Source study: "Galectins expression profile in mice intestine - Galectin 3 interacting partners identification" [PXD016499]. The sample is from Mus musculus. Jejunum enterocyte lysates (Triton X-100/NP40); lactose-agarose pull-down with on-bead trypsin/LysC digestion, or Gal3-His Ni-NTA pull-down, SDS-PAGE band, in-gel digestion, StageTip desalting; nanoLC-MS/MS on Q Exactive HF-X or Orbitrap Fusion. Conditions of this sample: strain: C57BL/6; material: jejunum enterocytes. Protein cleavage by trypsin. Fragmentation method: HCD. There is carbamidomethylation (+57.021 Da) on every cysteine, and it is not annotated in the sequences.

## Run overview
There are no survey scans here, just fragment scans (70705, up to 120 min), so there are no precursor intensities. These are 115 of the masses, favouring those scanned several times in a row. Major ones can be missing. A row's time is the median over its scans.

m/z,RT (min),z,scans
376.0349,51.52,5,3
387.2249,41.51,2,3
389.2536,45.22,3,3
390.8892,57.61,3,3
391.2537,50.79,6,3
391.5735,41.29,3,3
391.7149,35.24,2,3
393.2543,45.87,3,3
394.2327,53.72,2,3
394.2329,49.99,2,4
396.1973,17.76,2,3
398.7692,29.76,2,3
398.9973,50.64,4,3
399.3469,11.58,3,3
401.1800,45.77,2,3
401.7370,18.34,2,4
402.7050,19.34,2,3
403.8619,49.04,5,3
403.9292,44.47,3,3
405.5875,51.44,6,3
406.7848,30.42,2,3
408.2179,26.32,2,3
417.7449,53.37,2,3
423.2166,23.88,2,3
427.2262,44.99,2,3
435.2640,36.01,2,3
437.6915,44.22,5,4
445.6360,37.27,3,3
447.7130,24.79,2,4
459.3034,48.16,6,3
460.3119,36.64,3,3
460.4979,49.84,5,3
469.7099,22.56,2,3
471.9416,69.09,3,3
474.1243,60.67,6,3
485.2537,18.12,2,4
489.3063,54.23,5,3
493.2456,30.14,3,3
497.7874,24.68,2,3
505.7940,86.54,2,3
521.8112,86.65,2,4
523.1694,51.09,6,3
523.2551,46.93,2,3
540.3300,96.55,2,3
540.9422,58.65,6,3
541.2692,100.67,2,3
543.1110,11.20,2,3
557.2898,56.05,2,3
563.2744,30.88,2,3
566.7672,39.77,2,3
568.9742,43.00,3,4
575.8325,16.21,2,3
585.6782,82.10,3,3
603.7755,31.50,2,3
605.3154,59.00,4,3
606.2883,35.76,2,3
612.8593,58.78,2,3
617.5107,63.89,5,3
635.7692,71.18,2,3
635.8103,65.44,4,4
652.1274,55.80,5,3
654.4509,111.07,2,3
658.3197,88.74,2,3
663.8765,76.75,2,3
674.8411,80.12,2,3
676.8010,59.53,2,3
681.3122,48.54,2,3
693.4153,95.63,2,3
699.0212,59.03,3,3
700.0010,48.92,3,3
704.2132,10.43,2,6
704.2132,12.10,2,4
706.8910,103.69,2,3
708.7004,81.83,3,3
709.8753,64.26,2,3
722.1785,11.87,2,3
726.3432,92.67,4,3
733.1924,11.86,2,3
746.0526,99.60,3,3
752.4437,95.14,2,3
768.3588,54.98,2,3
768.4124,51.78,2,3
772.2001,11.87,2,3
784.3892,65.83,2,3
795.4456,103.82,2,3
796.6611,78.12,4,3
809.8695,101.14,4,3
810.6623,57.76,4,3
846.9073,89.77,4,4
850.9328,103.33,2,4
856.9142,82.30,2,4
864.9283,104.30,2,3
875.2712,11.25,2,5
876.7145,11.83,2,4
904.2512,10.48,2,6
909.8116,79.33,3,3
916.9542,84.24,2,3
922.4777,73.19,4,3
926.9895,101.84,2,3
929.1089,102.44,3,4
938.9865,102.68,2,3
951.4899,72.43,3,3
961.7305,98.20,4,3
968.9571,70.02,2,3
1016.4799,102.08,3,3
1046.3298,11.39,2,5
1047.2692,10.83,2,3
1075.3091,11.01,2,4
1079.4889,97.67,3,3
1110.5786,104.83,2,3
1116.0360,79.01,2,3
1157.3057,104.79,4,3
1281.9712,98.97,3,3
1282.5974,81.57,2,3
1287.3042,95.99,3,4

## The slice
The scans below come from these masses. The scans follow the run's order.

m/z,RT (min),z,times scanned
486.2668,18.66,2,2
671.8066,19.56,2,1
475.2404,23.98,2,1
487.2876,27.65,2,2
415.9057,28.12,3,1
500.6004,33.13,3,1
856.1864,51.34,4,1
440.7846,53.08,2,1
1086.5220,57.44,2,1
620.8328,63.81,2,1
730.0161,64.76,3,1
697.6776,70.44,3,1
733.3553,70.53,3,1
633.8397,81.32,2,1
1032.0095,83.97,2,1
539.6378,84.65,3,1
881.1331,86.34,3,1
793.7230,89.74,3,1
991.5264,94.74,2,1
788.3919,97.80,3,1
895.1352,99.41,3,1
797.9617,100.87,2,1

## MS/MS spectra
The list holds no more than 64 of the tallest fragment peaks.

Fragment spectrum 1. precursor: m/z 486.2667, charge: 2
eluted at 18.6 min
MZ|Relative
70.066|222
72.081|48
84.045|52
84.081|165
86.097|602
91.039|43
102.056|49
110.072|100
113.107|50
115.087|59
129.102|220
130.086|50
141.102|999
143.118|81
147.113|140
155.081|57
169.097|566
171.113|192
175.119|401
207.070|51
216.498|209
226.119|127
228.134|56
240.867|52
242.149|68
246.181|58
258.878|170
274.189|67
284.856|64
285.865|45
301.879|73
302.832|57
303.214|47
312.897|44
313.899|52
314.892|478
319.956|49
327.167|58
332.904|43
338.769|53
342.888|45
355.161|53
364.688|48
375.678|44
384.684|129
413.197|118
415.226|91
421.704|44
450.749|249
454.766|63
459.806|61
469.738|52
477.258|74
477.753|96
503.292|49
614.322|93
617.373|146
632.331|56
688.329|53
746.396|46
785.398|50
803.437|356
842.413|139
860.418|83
Match: (+26)-AAGESNLKR
P(correct): 35%
Fragment matches:
70.066	a1
84.045	imm E-H2O
84.081	imm K-NH3
86.097	imm L/I
102.056	imm E
141.102	a2
169.097	b2
175.119	y1
226.119	b3
228.134	int(NL)
303.214	y2
327.167	a4
355.161	b4
477.258	parent-H2O++
477.753	parent-NH3++
617.373	y5
803.437	y7

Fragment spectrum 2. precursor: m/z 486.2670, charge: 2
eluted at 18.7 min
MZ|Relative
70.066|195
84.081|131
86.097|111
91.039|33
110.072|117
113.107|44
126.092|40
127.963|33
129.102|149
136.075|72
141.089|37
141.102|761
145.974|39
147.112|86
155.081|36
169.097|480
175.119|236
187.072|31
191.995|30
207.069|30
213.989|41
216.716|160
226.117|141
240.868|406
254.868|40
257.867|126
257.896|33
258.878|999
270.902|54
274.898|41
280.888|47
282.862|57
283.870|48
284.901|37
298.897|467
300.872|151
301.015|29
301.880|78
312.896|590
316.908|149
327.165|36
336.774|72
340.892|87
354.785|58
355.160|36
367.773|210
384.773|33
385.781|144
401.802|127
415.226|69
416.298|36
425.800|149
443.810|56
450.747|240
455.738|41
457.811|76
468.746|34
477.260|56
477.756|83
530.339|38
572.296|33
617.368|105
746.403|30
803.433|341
Match: (+26)-AAGESNLKR
P(correct): 25%
Fragment matches:
70.066	a1
84.081	imm K-NH3
86.097	imm L/I
141.102	a2
169.097	b2
175.119	y1
226.117	b3
327.165	a4
355.160	b4
416.298	y3
477.260	parent-H2O++
477.756	parent-NH3++
530.339	y4
617.368	y5
746.403	y6
803.433	y7

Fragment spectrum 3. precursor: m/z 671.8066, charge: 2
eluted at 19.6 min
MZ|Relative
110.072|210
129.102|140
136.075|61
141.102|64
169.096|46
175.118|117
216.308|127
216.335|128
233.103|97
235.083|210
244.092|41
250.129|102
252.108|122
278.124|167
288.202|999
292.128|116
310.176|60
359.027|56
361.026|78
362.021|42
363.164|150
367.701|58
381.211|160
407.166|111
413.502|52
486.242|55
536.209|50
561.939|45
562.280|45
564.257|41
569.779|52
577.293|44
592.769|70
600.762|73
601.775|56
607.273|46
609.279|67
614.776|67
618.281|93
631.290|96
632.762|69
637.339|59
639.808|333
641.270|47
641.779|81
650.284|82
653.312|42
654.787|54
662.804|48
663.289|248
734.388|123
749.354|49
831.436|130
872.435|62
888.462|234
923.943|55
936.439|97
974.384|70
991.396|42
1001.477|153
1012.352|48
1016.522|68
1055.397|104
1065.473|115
Match: (+26)-NHEEEM(ox)KDLR
P(correct): 80%
Fragment matches:
110.072	imm H
175.118	y1
250.129	a2
278.124	b2
288.202	y2
407.166	b3
536.209	b4
569.779	y9-CH4SO++
592.769	y9-H2O++
601.775	y9++
639.808	parent-CH4SO++
662.804	parent-H2O++
663.289	parent-NH3++
936.439	y7
1055.397	b8

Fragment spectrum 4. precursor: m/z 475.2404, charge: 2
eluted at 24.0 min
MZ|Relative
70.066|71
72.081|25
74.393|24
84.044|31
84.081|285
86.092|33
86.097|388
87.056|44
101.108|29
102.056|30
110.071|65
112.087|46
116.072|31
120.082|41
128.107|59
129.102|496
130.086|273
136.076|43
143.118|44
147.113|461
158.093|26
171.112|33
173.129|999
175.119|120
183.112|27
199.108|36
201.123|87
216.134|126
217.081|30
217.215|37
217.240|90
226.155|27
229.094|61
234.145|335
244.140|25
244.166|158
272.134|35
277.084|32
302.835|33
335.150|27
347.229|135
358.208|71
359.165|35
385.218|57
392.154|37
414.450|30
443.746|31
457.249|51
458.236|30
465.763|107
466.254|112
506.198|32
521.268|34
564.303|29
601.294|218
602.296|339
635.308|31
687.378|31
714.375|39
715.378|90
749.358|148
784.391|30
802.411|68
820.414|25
Match: SINNYNPK
P(correct): 90%
Fragment matches:
70.066	imm P
84.081	imm K-NH3
86.097	imm L/I
87.056	imm N
101.108	imm K
129.102	y1-H2O
130.086	y1-NH3
136.076	imm Y
147.113	y1
173.129	a2
183.112	b2-H2O
201.123	b2
226.155	y2-H2O
229.094	int(NN)
244.166	y2
358.208	y3
392.154	int(NNY)
506.198	int(NNYN)
521.268	y4
635.308	y5
749.358	y6
Probably co-isolated: RIDTDLSK (2+, m/z 474.26): y2 234.145, y3 347.229, b3 385.218, b5 601.294, b6 714.375

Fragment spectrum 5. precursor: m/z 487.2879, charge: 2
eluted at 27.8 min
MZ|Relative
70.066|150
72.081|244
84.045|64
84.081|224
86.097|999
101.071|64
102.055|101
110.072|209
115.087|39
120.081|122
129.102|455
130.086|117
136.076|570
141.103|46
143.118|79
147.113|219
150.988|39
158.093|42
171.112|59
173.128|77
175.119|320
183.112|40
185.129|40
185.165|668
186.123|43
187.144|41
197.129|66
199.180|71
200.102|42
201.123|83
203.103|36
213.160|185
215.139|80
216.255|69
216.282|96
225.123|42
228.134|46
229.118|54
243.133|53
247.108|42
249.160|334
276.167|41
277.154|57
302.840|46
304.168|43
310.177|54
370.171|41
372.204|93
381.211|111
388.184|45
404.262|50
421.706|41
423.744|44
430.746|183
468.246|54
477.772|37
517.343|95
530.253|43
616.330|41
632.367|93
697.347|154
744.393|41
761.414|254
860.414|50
Match: LVEDLKTR
P(correct): 99%
Fragment matches:
72.081	imm V
84.045	imm E-H2O
84.081	imm K-NH3
86.097	imm L/I
102.055	imm E
158.093	y1-NH3
175.119	y1
185.165	a2
201.123	int(VE-CO)
213.160	b2
229.118	int(VE)
276.167	y2
372.204	y6-H2O++
381.211	y6++
404.262	y3
430.746	y7++
517.343	y4
632.367	y5
744.393	y6-NH3
761.414	y6

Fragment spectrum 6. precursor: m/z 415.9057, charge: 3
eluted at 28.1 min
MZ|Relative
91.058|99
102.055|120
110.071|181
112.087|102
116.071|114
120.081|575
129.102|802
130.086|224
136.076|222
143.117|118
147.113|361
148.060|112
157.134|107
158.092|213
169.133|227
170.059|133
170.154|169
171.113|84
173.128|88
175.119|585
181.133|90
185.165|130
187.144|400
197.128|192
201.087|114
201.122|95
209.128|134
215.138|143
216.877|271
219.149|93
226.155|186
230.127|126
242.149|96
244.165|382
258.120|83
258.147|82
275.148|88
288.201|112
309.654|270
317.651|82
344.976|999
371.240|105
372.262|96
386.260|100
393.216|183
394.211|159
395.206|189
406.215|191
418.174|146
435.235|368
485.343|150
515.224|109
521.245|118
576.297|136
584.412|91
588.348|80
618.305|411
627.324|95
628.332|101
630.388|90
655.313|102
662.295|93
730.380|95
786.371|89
Match: KECPFVIKPK
P(correct): 99%
Fragment matches:
102.055	imm E
120.081	imm F
129.102	y1-H2O
130.086	y1-NH3
147.113	y1
226.155	y2-H2O
244.165	y2
258.120	b4++
258.147	b2
372.262	y3
418.174	b3
485.343	y4
515.224	b4
584.412	y5
662.295	b5

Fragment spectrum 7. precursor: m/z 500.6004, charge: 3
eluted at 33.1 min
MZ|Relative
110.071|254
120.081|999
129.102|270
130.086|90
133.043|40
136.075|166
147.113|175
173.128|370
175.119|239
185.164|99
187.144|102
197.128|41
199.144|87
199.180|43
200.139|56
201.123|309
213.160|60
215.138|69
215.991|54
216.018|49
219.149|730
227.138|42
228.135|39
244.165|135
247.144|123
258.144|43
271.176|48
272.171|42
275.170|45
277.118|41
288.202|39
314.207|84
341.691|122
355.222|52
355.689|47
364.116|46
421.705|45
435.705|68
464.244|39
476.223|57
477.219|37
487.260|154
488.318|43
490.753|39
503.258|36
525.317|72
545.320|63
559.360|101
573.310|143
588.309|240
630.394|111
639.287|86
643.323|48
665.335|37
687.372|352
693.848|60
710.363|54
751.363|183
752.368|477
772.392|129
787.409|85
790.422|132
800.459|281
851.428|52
Match: YRGPVHCAASILR
P(correct): 99%
Fragment matches:
110.071	imm H
133.043	imm C(cam)
136.075	imm Y
175.119	y1
271.176	y2-NH3
288.202	y2
355.689	b6++
435.705	b7++
464.244	y8++
488.318	y4
545.320	a5
559.360	y5
573.310	b5
630.394	y6
790.422	y7

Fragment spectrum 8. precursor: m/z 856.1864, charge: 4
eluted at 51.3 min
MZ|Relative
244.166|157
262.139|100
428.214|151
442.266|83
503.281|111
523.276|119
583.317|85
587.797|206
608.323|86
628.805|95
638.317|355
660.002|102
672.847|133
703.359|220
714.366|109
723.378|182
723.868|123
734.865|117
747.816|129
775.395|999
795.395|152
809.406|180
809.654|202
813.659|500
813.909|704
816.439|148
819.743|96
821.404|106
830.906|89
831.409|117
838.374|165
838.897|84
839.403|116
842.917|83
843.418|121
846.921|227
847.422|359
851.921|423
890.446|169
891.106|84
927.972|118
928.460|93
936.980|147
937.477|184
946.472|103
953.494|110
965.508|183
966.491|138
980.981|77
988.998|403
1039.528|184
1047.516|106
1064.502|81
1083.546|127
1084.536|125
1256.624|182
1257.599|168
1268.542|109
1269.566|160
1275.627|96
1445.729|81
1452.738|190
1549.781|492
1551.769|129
Match: GLPTQQKPDLHETPTTQPPVSESHLAELQDK
P(correct): 90%
Fragment matches:
262.139	y2
428.214	int(PTTQ)
503.281	y4
583.317	int(PTQQK)
608.323	b11++
628.805	y11++
672.847	b12++
703.359	y6
714.366	b13-H2O++
723.378	b13++
775.395	y14++
813.659	y29++++
813.909	b15-NH3++
816.439	y7
819.743	y22+++
830.906	y15-NH3++
831.409	y15-NH3++ M+1
851.921	parent-NH3++++
890.446	y24+++
927.972	b17-H2O++
928.460	b17-NH3++
936.980	b17++
937.477	b17++ M+1
953.494	y8
965.508	b9
988.998	y18++
1039.528	y19++
1083.546	b20++
1084.536	y29+++
1256.624	y11
1445.729	b13
1452.738	y13
1549.781	y14

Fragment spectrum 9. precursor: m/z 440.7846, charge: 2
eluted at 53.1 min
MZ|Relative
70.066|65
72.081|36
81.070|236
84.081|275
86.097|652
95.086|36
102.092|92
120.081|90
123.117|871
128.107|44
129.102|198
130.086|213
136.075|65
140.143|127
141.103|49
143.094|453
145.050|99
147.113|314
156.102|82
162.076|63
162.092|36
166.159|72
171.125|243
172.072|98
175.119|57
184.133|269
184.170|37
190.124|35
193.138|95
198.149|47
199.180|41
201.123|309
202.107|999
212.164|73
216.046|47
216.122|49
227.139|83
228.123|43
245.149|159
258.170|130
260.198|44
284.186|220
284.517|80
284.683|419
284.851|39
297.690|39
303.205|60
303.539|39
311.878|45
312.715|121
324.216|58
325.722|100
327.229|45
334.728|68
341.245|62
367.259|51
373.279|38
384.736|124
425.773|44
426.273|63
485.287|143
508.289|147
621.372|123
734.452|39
Match: not identified

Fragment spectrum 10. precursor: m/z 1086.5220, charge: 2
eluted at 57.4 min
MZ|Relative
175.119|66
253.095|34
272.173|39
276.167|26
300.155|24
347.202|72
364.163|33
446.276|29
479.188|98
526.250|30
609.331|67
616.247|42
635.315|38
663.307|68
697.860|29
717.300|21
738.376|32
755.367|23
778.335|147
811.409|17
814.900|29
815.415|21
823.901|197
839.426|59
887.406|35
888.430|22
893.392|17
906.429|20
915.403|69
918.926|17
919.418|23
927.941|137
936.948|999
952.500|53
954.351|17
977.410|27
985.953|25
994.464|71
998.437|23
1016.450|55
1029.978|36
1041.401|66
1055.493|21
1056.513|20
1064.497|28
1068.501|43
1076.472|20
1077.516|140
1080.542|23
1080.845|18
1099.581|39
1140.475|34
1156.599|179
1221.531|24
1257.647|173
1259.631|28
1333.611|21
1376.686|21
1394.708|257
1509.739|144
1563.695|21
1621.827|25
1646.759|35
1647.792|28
Match: IADPEHDHTGFLTEYVATR
P(correct): 99%
Fragment matches:
175.119	y1
253.095	int(HD)
276.167	y2
300.155	b3
347.202	y3
364.163	int(PEH)
446.276	y4
479.188	int(DPEH)
526.250	b5
609.331	y5
616.247	int(PEHDH)
635.315	a6
663.307	b6
697.860	y12++
717.300	int(PEHDHT)
738.376	y6
755.367	y13++
778.335	b7
814.900	y14-H2O++
823.901	y14++
839.426	y7
887.406	a8
888.430	y15++
915.403	b8
927.941	y16-H2O++
936.948	y16++
952.500	y8
985.953	y17-NH3++
994.464	y17++
998.437	b9-H2O
1016.450	b9
1029.978	y18++
1077.516	parent-H2O++
1099.581	y9
1156.599	y10
1257.647	y11
1333.611	b12
1376.686	y12-H2O
1394.708	y12
1509.739	y13
1563.695	b14

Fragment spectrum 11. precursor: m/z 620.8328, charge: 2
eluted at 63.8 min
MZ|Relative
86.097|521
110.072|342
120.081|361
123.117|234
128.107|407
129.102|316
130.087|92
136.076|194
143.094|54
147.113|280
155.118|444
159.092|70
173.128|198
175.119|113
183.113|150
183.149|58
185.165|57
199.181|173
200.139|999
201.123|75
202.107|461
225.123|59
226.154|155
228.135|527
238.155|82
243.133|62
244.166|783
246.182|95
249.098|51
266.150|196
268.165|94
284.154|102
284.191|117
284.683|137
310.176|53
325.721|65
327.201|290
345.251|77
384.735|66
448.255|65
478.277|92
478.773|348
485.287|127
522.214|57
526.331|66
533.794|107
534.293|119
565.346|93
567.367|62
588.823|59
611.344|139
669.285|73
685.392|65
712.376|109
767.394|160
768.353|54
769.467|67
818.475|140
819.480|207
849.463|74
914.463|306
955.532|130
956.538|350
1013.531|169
Match: NLVFSDGYVVK
P(correct): 99%
Fragment matches:
86.097	imm L/I
120.081	imm F
129.102	y1-H2O
130.087	y1-NH3
136.076	imm Y
147.113	y1
200.139	a2
228.135	b2
246.182	y2
310.176	b3-NH3
327.201	b3
345.251	y3
767.394	y7
914.463	y8
1013.531	y9

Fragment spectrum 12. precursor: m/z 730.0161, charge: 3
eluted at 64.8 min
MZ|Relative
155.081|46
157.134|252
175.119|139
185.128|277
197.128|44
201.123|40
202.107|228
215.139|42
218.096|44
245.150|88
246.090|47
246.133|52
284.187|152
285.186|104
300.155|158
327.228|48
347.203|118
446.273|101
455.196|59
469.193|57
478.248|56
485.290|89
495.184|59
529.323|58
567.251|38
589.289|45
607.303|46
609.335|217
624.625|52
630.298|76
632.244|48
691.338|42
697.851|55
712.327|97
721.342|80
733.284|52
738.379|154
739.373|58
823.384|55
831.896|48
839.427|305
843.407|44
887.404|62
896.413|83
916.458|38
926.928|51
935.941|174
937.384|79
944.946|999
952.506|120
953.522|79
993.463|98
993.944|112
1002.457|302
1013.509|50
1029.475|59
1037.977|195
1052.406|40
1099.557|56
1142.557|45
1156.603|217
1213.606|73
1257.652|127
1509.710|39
Relative to scan 10, the neutral mass is about 16.00 Da heavier. The peaks in common include that scan's y4, y5, y6, y7, y8, y10, y11 and y12++. Shifted by that mass, divided by the ion's charge: that scan's y14++ to 831.896, y15++ to 896.413, y16++ to 944.946, y17++ to 1002.457, y18++ to 1037.977.
Match: IADPEH(ox)DHTGFLTEYVATR
P(correct): 60%
Lower-ranked matches: IADPEHDH(ox)TGFLTEYVATR (15%)
These differ only in where the modification sits.
Fragment matches, taking the likeliest candidate:
157.134	a2
175.119	y1
185.128	b2
197.128	int(LT-H2O)
215.139	int(LT)
300.155	b3
347.203	y3
446.273	y4
495.184	int(DPEH(ox))
609.335	y5
630.298	y16+++
632.244	int(PEH(ox)DH)
697.851	y12++
738.379	y6
823.384	y14-NH3++
831.896	y14++
839.427	y7
887.404	y15-H2O++
896.413	y15++
935.941	y16-H2O++
944.946	y16++
952.506	y8
993.463	y17-H2O++
993.944	y17-NH3++
1002.457	y17++
1037.977	y18++
1156.603	y10
1257.652	y11

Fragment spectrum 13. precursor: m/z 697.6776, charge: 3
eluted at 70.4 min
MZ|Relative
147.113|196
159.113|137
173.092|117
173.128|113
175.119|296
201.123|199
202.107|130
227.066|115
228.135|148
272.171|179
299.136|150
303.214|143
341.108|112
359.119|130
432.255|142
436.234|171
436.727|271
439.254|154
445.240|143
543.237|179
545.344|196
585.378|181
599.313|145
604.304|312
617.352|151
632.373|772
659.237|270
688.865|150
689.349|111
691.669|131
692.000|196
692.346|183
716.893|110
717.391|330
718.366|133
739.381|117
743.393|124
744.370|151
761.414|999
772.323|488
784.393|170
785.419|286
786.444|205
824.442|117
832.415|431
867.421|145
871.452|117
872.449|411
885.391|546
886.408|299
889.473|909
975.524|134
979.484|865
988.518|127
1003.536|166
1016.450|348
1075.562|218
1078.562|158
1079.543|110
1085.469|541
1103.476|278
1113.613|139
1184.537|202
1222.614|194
Match: (ac)-DSNYHLLMSVQESLERK
P(correct): 85%
Fragment matches:
147.113	y1
173.128	int(SL-CO)
201.123	int(SL)
227.066	b2-H2O
228.135	int(VQ)
303.214	y2
341.108	b3-H2O
359.119	b3
432.255	y3
436.234	y7-H2O++
436.727	y7-NH3++
445.240	y7++
543.237	b9-H2O++
545.344	y4
632.373	y5
659.237	b5
691.669	parent-H2O+++
692.000	parent-NH3+++
716.893	y12++
743.393	y6-H2O
761.414	y6
772.323	b6
785.419	y13++
871.452	y7-H2O
872.449	y7-NH3
889.473	y7
1016.450	b8
1075.562	y9
1085.469	b9-H2O
1103.476	b9
1184.537	b10-H2O

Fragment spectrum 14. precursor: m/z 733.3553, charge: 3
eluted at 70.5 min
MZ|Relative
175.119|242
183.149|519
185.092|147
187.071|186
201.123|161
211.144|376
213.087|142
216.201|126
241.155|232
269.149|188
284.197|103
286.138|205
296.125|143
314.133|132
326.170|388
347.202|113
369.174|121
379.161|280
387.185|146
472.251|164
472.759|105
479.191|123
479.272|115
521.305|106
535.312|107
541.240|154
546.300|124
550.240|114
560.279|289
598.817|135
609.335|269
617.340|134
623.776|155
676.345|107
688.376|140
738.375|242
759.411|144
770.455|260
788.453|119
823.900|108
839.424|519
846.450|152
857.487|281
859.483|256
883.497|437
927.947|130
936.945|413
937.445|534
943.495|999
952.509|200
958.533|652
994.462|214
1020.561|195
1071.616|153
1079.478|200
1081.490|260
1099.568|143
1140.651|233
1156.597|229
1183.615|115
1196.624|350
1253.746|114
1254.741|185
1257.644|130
Compared with scan 10, the neutral mass is about 26.01 Da heavier. Shared peaks include that scan's y7, y8, y9, y10, y11, y14++, y16++ and y17++. Moved by the same mass: that scan's b3 to 326.170.
Match: (+26)-IADPEHDHTGFLTEYVATR
P(correct): 85%
Fragment matches:
175.119	y1
183.149	a2
211.144	b2
326.170	b3
347.202	y3
479.191	int(DPEH)
541.240	b10-H2O++
550.240	b10++
609.335	y5
623.776	b11++
738.375	y6
823.900	y14++
839.424	y7
927.947	y16-H2O++
936.945	y16++
937.445	y16++ M+1
952.509	y8
994.462	y17++
1099.568	y9
1156.597	y10
1257.644	y11

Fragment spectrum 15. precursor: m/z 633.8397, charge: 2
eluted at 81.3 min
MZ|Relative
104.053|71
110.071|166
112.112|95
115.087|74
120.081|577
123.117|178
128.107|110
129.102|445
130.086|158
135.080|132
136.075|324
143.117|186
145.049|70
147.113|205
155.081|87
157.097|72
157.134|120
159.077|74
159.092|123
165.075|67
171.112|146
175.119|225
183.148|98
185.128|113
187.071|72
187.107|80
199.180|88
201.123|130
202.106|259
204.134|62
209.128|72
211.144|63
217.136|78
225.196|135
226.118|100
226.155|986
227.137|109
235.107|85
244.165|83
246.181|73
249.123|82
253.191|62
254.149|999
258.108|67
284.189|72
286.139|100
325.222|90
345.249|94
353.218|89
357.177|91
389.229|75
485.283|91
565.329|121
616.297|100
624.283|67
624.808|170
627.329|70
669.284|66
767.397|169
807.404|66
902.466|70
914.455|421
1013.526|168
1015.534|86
Compared with scan 11, this peptide measures about 26.01 Da heavier. The peaks in common include scan 11's y1, y2, y3, y7, y8 and y9. Moved by the same mass: that scan's b2 to 254.149, b3 to 353.218.
Match: (+26)-NLVFSDGYVVK
P(correct): 85%
Fragment matches:
120.081	imm F
129.102	y1-H2O
130.086	y1-NH3
136.075	imm Y
147.113	y1
226.155	a2
235.107	int(FS)
246.181	y2
254.149	b2
325.222	a3
345.249	y3
353.218	b3
565.329	y5
767.397	y7
914.455	y8
1013.526	y9

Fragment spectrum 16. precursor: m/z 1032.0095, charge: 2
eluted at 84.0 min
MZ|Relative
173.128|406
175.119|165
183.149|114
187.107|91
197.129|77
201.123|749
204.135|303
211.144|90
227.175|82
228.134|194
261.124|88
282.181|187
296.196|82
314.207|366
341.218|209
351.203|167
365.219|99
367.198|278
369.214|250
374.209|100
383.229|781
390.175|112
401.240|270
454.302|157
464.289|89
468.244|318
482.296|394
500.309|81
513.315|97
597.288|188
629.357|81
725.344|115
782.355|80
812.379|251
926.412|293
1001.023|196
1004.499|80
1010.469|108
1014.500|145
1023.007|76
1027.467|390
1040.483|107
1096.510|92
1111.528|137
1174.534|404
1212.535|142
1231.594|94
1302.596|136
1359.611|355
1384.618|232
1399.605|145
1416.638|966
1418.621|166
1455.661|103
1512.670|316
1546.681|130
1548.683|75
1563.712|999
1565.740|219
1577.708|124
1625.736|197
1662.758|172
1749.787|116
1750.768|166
Match: SLLSVFGGQFTNSQETYGK
P(correct): 99%
Fragment matches:
173.128	a2
187.107	y2-NH3
201.123	b2
204.135	y2
227.175	int(LL)
296.196	b3-H2O
314.207	b3
367.198	y3
383.229	b4-H2O
390.175	int(FGGQ)
401.240	b4
468.244	y4
482.296	b5-H2O
500.309	b5
597.288	y5
629.357	b6-H2O
725.344	y6
782.355	y14++
812.379	y7
926.412	y8
1023.007	parent-H2O++
1027.467	y9
1174.534	y10
1302.596	y11
1359.611	y12
1399.605	y13-NH3
1416.638	y13
1546.681	y14-NH3
1563.712	y14
1662.758	y15
1749.787	y16

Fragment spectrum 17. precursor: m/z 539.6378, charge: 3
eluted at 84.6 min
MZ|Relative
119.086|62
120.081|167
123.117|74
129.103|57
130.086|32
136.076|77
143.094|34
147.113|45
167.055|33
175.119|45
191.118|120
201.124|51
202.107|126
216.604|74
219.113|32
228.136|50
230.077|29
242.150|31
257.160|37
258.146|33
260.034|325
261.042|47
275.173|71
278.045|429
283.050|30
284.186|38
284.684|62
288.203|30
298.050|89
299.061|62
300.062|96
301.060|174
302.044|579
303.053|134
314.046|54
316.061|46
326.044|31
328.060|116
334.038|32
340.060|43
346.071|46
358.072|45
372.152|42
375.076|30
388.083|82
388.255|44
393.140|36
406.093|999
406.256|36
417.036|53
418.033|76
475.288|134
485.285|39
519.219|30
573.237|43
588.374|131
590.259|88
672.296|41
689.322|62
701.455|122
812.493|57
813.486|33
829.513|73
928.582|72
Match: AFGENAVVQLISLQK
P(correct): 99%
Fragment matches:
120.081	imm F
129.103	y1-H2O
130.086	y1-NH3
147.113	y1
191.118	a2
219.113	b2
257.160	y2-H2O
258.146	y2-NH3
275.173	y2
372.152	int(GENA)
388.255	y3
406.256	y7-H2O++
475.288	y4
519.219	b5
588.374	y5
590.259	b6
672.296	b7-NH3
689.322	b7
701.455	y6
812.493	y7-NH3
829.513	y7
928.582	y8

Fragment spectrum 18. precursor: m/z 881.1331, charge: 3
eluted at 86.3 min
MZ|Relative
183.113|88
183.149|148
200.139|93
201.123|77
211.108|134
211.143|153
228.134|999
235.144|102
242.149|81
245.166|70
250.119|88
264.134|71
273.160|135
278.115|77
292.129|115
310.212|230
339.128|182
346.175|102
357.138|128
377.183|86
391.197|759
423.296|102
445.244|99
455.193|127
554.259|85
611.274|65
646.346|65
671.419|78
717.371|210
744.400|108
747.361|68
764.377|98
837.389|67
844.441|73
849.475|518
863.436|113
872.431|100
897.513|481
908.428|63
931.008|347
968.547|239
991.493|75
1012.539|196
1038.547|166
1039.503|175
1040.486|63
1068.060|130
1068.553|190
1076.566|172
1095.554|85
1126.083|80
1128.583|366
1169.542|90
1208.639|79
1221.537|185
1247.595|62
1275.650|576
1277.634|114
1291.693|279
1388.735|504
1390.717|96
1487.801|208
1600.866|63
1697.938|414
Match: LNYVQYYPIVIFCAPESRPALK
P(correct): 99%
Fragment matches:
183.149	int(PI-CO)
200.139	a2
211.108	b2-NH3
211.143	int(PI)
228.134	b2
250.119	int(NY-CO)
264.134	int(QY-CO)
278.115	int(NY)
292.129	int(QY)
310.212	int(PIV)
377.183	int(NYV)
391.197	b3
423.296	int(PIVI)
455.193	int(QYY)
554.259	int(YVQY)
671.419	y6
744.400	y13++
849.475	y15++
897.513	y8
931.008	y16++
968.547	y9
1012.539	y17++
1068.060	y18-NH3++
1068.553	y18-NH3++ M+1
1076.566	y18++
1128.583	y10
1275.650	y11
1388.735	y12
1487.801	y13
1697.938	y15

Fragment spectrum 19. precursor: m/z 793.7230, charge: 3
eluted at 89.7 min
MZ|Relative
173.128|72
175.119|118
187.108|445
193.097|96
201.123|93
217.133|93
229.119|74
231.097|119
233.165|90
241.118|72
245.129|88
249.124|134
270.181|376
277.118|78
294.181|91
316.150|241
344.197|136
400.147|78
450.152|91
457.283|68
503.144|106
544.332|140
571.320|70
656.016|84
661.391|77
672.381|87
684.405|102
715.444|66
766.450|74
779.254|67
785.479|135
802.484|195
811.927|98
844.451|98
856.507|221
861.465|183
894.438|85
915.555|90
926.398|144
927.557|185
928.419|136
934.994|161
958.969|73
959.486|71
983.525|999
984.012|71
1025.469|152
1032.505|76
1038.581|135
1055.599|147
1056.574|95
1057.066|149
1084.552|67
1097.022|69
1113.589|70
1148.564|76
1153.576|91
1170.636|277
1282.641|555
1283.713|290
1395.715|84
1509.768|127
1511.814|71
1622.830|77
Match: SVEFEEM(ox)DILDQAALQHLFK
P(correct): 99%
Fragment matches:
187.108	b2
294.181	y2
316.150	b3
544.332	y4
672.381	y5
785.479	y6
856.507	y7
894.438	y15++
927.557	y8
958.969	y16++
1032.505	y17++
1038.581	y9-NH3
1055.599	y9
1097.022	y18++
1170.636	y10
1283.713	y11
1511.814	y13

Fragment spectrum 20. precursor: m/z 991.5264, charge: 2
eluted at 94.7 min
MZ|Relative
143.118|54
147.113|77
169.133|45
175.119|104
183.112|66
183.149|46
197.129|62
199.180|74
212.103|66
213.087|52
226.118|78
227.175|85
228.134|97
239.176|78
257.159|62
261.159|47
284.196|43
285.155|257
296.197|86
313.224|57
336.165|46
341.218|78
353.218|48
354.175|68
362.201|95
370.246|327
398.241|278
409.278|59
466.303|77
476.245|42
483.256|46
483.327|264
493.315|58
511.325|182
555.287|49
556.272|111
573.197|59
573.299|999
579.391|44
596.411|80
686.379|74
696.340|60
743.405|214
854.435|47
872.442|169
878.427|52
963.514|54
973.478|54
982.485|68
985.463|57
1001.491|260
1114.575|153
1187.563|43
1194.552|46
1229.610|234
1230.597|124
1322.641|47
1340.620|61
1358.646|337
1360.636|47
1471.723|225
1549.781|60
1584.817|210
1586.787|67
Match: GLGGILLEDIEEGLPNSQK
P(correct): 99%
Fragment matches:
143.118	a2
147.113	y1
199.180	int(IL-CO)
212.103	int(PN)
227.175	int(IL)
228.134	b3
257.159	y2-H2O
284.196	int(GIL)
285.155	b4
341.218	int(LGGI)
362.201	y3
370.246	a5
398.241	b5
476.245	y4
483.327	a6
493.315	b6-H2O
511.325	b6
555.287	y5-H2O
556.272	y5-NH3
573.299	y5
686.379	y6
743.405	y7
854.435	y8-H2O
872.442	y8
1001.491	y9
1114.575	y10
1229.610	y11
1340.620	y12-H2O
1358.646	y12
1471.723	y13
1584.817	y14

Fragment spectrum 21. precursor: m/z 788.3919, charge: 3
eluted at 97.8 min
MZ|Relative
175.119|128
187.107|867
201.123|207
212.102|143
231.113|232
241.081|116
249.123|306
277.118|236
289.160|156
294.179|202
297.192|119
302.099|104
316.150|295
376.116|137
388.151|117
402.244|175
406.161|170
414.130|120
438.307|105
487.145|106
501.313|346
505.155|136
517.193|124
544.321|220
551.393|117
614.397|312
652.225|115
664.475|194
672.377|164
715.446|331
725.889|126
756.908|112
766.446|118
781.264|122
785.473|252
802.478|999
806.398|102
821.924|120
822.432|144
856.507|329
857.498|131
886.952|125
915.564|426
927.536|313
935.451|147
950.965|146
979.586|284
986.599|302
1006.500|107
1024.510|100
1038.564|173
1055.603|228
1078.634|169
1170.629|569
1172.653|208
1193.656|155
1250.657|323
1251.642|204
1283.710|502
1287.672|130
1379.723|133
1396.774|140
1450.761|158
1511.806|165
Relative to scan 19, this peptide measures about 15.99 Da lighter. Shared peaks include that scan's y5, y6, y7, y8, y9, y10, y11 and y13. Shifted by that mass, divided by the ion's charge: that scan's y16++ to 950.965, y17++ to 1024.510.
Match: SVEFEEMDILDQAALQHLFK
P(correct): 99%
Fragment matches:
187.107	b2
294.179	y2
316.150	b3
376.116	int(EMD)
388.151	int(EFE-H2O)
406.161	int(EFE)
505.155	int(EEMD)
544.321	y4
672.377	y5
785.473	y6
821.924	y14++
822.432	y14++ M+1
856.507	y7
927.536	y8
950.965	y16++
1024.510	y17++
1038.564	y9-NH3
1055.603	y9
1170.629	y10
1283.710	y11
1396.774	y12
1511.806	y13
Probably co-isolated: KPLVIIAEDVDGEALSTLVLNR (3+, m/z 789.12): y1 175.119, y2 289.160, y3 402.244, b4 438.307, y4 501.313, b5 551.393, y5 614.397, b6 664.475, y6 715.446, y7 802.478, y8 915.564, y9 986.599, y11 1172.653

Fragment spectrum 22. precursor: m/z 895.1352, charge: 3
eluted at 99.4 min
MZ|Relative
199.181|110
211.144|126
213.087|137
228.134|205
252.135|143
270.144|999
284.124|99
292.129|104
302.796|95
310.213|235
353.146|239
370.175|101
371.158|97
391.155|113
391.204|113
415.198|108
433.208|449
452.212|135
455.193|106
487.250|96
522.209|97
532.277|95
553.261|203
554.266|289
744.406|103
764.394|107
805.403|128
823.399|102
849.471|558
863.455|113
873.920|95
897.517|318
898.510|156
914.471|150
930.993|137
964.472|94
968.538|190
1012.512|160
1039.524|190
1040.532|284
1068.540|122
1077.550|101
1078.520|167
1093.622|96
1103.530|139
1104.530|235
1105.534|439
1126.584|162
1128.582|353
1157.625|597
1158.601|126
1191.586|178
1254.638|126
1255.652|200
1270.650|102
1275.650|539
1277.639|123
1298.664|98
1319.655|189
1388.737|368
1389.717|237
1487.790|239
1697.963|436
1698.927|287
Against scan 18, this peptide measures about 42.01 Da heavier. Shared peaks include that scan's y9, y10, y11, y12, y13, y13++, y15++ and y16++. Shifted by that mass: scan 18's b2 to 270.144, b3 to 433.208.
Match: (ac)-LNYVQYYPIVIFCAPESRPALK
P(correct): 75%
Fragment matches:
211.144	int(PI)
228.134	int(VQ)
252.135	b2-H2O
270.144	b2
292.129	int(QY)
310.213	int(PIV)
415.198	b3-H2O
433.208	b3
455.193	int(QYY)
532.277	b4
744.406	y13++
823.399	b6
849.471	y15++
897.517	y8
930.993	y16++
968.538	y9
1128.582	y10
1255.652	y21-H2O++
1275.650	y11
1277.639	b10-H2O
1388.737	y12
1487.790	y13

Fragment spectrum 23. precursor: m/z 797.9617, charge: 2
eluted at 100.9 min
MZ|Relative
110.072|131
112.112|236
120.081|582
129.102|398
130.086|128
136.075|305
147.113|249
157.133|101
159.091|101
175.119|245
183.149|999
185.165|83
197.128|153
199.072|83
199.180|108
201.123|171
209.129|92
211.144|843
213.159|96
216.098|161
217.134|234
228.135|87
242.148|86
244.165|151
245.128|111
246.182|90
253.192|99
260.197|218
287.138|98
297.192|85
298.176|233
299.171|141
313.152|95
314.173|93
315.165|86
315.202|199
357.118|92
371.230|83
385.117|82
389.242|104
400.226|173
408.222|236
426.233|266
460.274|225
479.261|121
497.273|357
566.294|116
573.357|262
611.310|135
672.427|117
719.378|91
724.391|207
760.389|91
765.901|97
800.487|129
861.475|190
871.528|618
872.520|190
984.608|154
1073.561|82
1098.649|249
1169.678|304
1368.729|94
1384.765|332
Match: (+26)-LASQANIAQVLAELK
P(correct): 90%
Fragment matches:
112.112	a1
129.102	y1-H2O
130.086	y1-NH3
147.113	y1
183.149	a2
185.165	int(VL-CO)
211.144	b2
213.159	int(VL)
216.098	int(SQ)
228.135	int(NI)
260.197	y2
298.176	b3
299.171	int(ANI)
314.173	int(LAE)
371.230	y3-H2O
389.242	y3
408.222	b4-H2O
426.233	b4
460.274	y4
479.261	b5-H2O
497.273	b5
573.357	y5
611.310	b6
672.427	y6
724.391	b7
800.487	y7
871.528	y8
984.608	y9
1098.649	y10
1169.678	y11
1384.765	y13

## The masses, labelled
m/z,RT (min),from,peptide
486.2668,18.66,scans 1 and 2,(+26)-AAGESNLKR (only a guess)
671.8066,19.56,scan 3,(+26)-NHEEEM(ox)KDLR (uncertain)
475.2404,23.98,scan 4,SINNYNPK
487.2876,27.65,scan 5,LVEDLKTR
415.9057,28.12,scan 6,KECPFVIKPK
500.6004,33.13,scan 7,YRGPVHCAASILR
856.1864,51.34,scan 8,GLPTQQKPDLHETPTTQPPVSESHLAELQDK
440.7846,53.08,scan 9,not assigned
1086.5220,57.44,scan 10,IADPEHDHTGFLTEYVATR
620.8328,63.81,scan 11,NLVFSDGYVVK
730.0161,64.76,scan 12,IADPEH(ox)DHTGFLTEYVATR (uncertain)
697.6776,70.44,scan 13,(ac)-DSNYHLLMSVQESLERK
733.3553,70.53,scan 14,(+26)-IADPEHDHTGFLTEYVATR
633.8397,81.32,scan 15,(+26)-NLVFSDGYVVK
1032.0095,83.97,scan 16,SLLSVFGGQFTNSQETYGK
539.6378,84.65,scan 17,AFGENAVVQLISLQK
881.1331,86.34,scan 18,LNYVQYYPIVIFCAPESRPALK
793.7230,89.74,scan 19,SVEFEEM(ox)DILDQAALQHLFK
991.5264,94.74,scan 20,GLGGILLEDIEEGLPNSQK
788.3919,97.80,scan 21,SVEFEEMDILDQAALQHLFK
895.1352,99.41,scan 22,(ac)-LNYVQYYPIVIFCAPESRPALK (uncertain)
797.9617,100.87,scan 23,(+26)-LASQANIAQVLAELK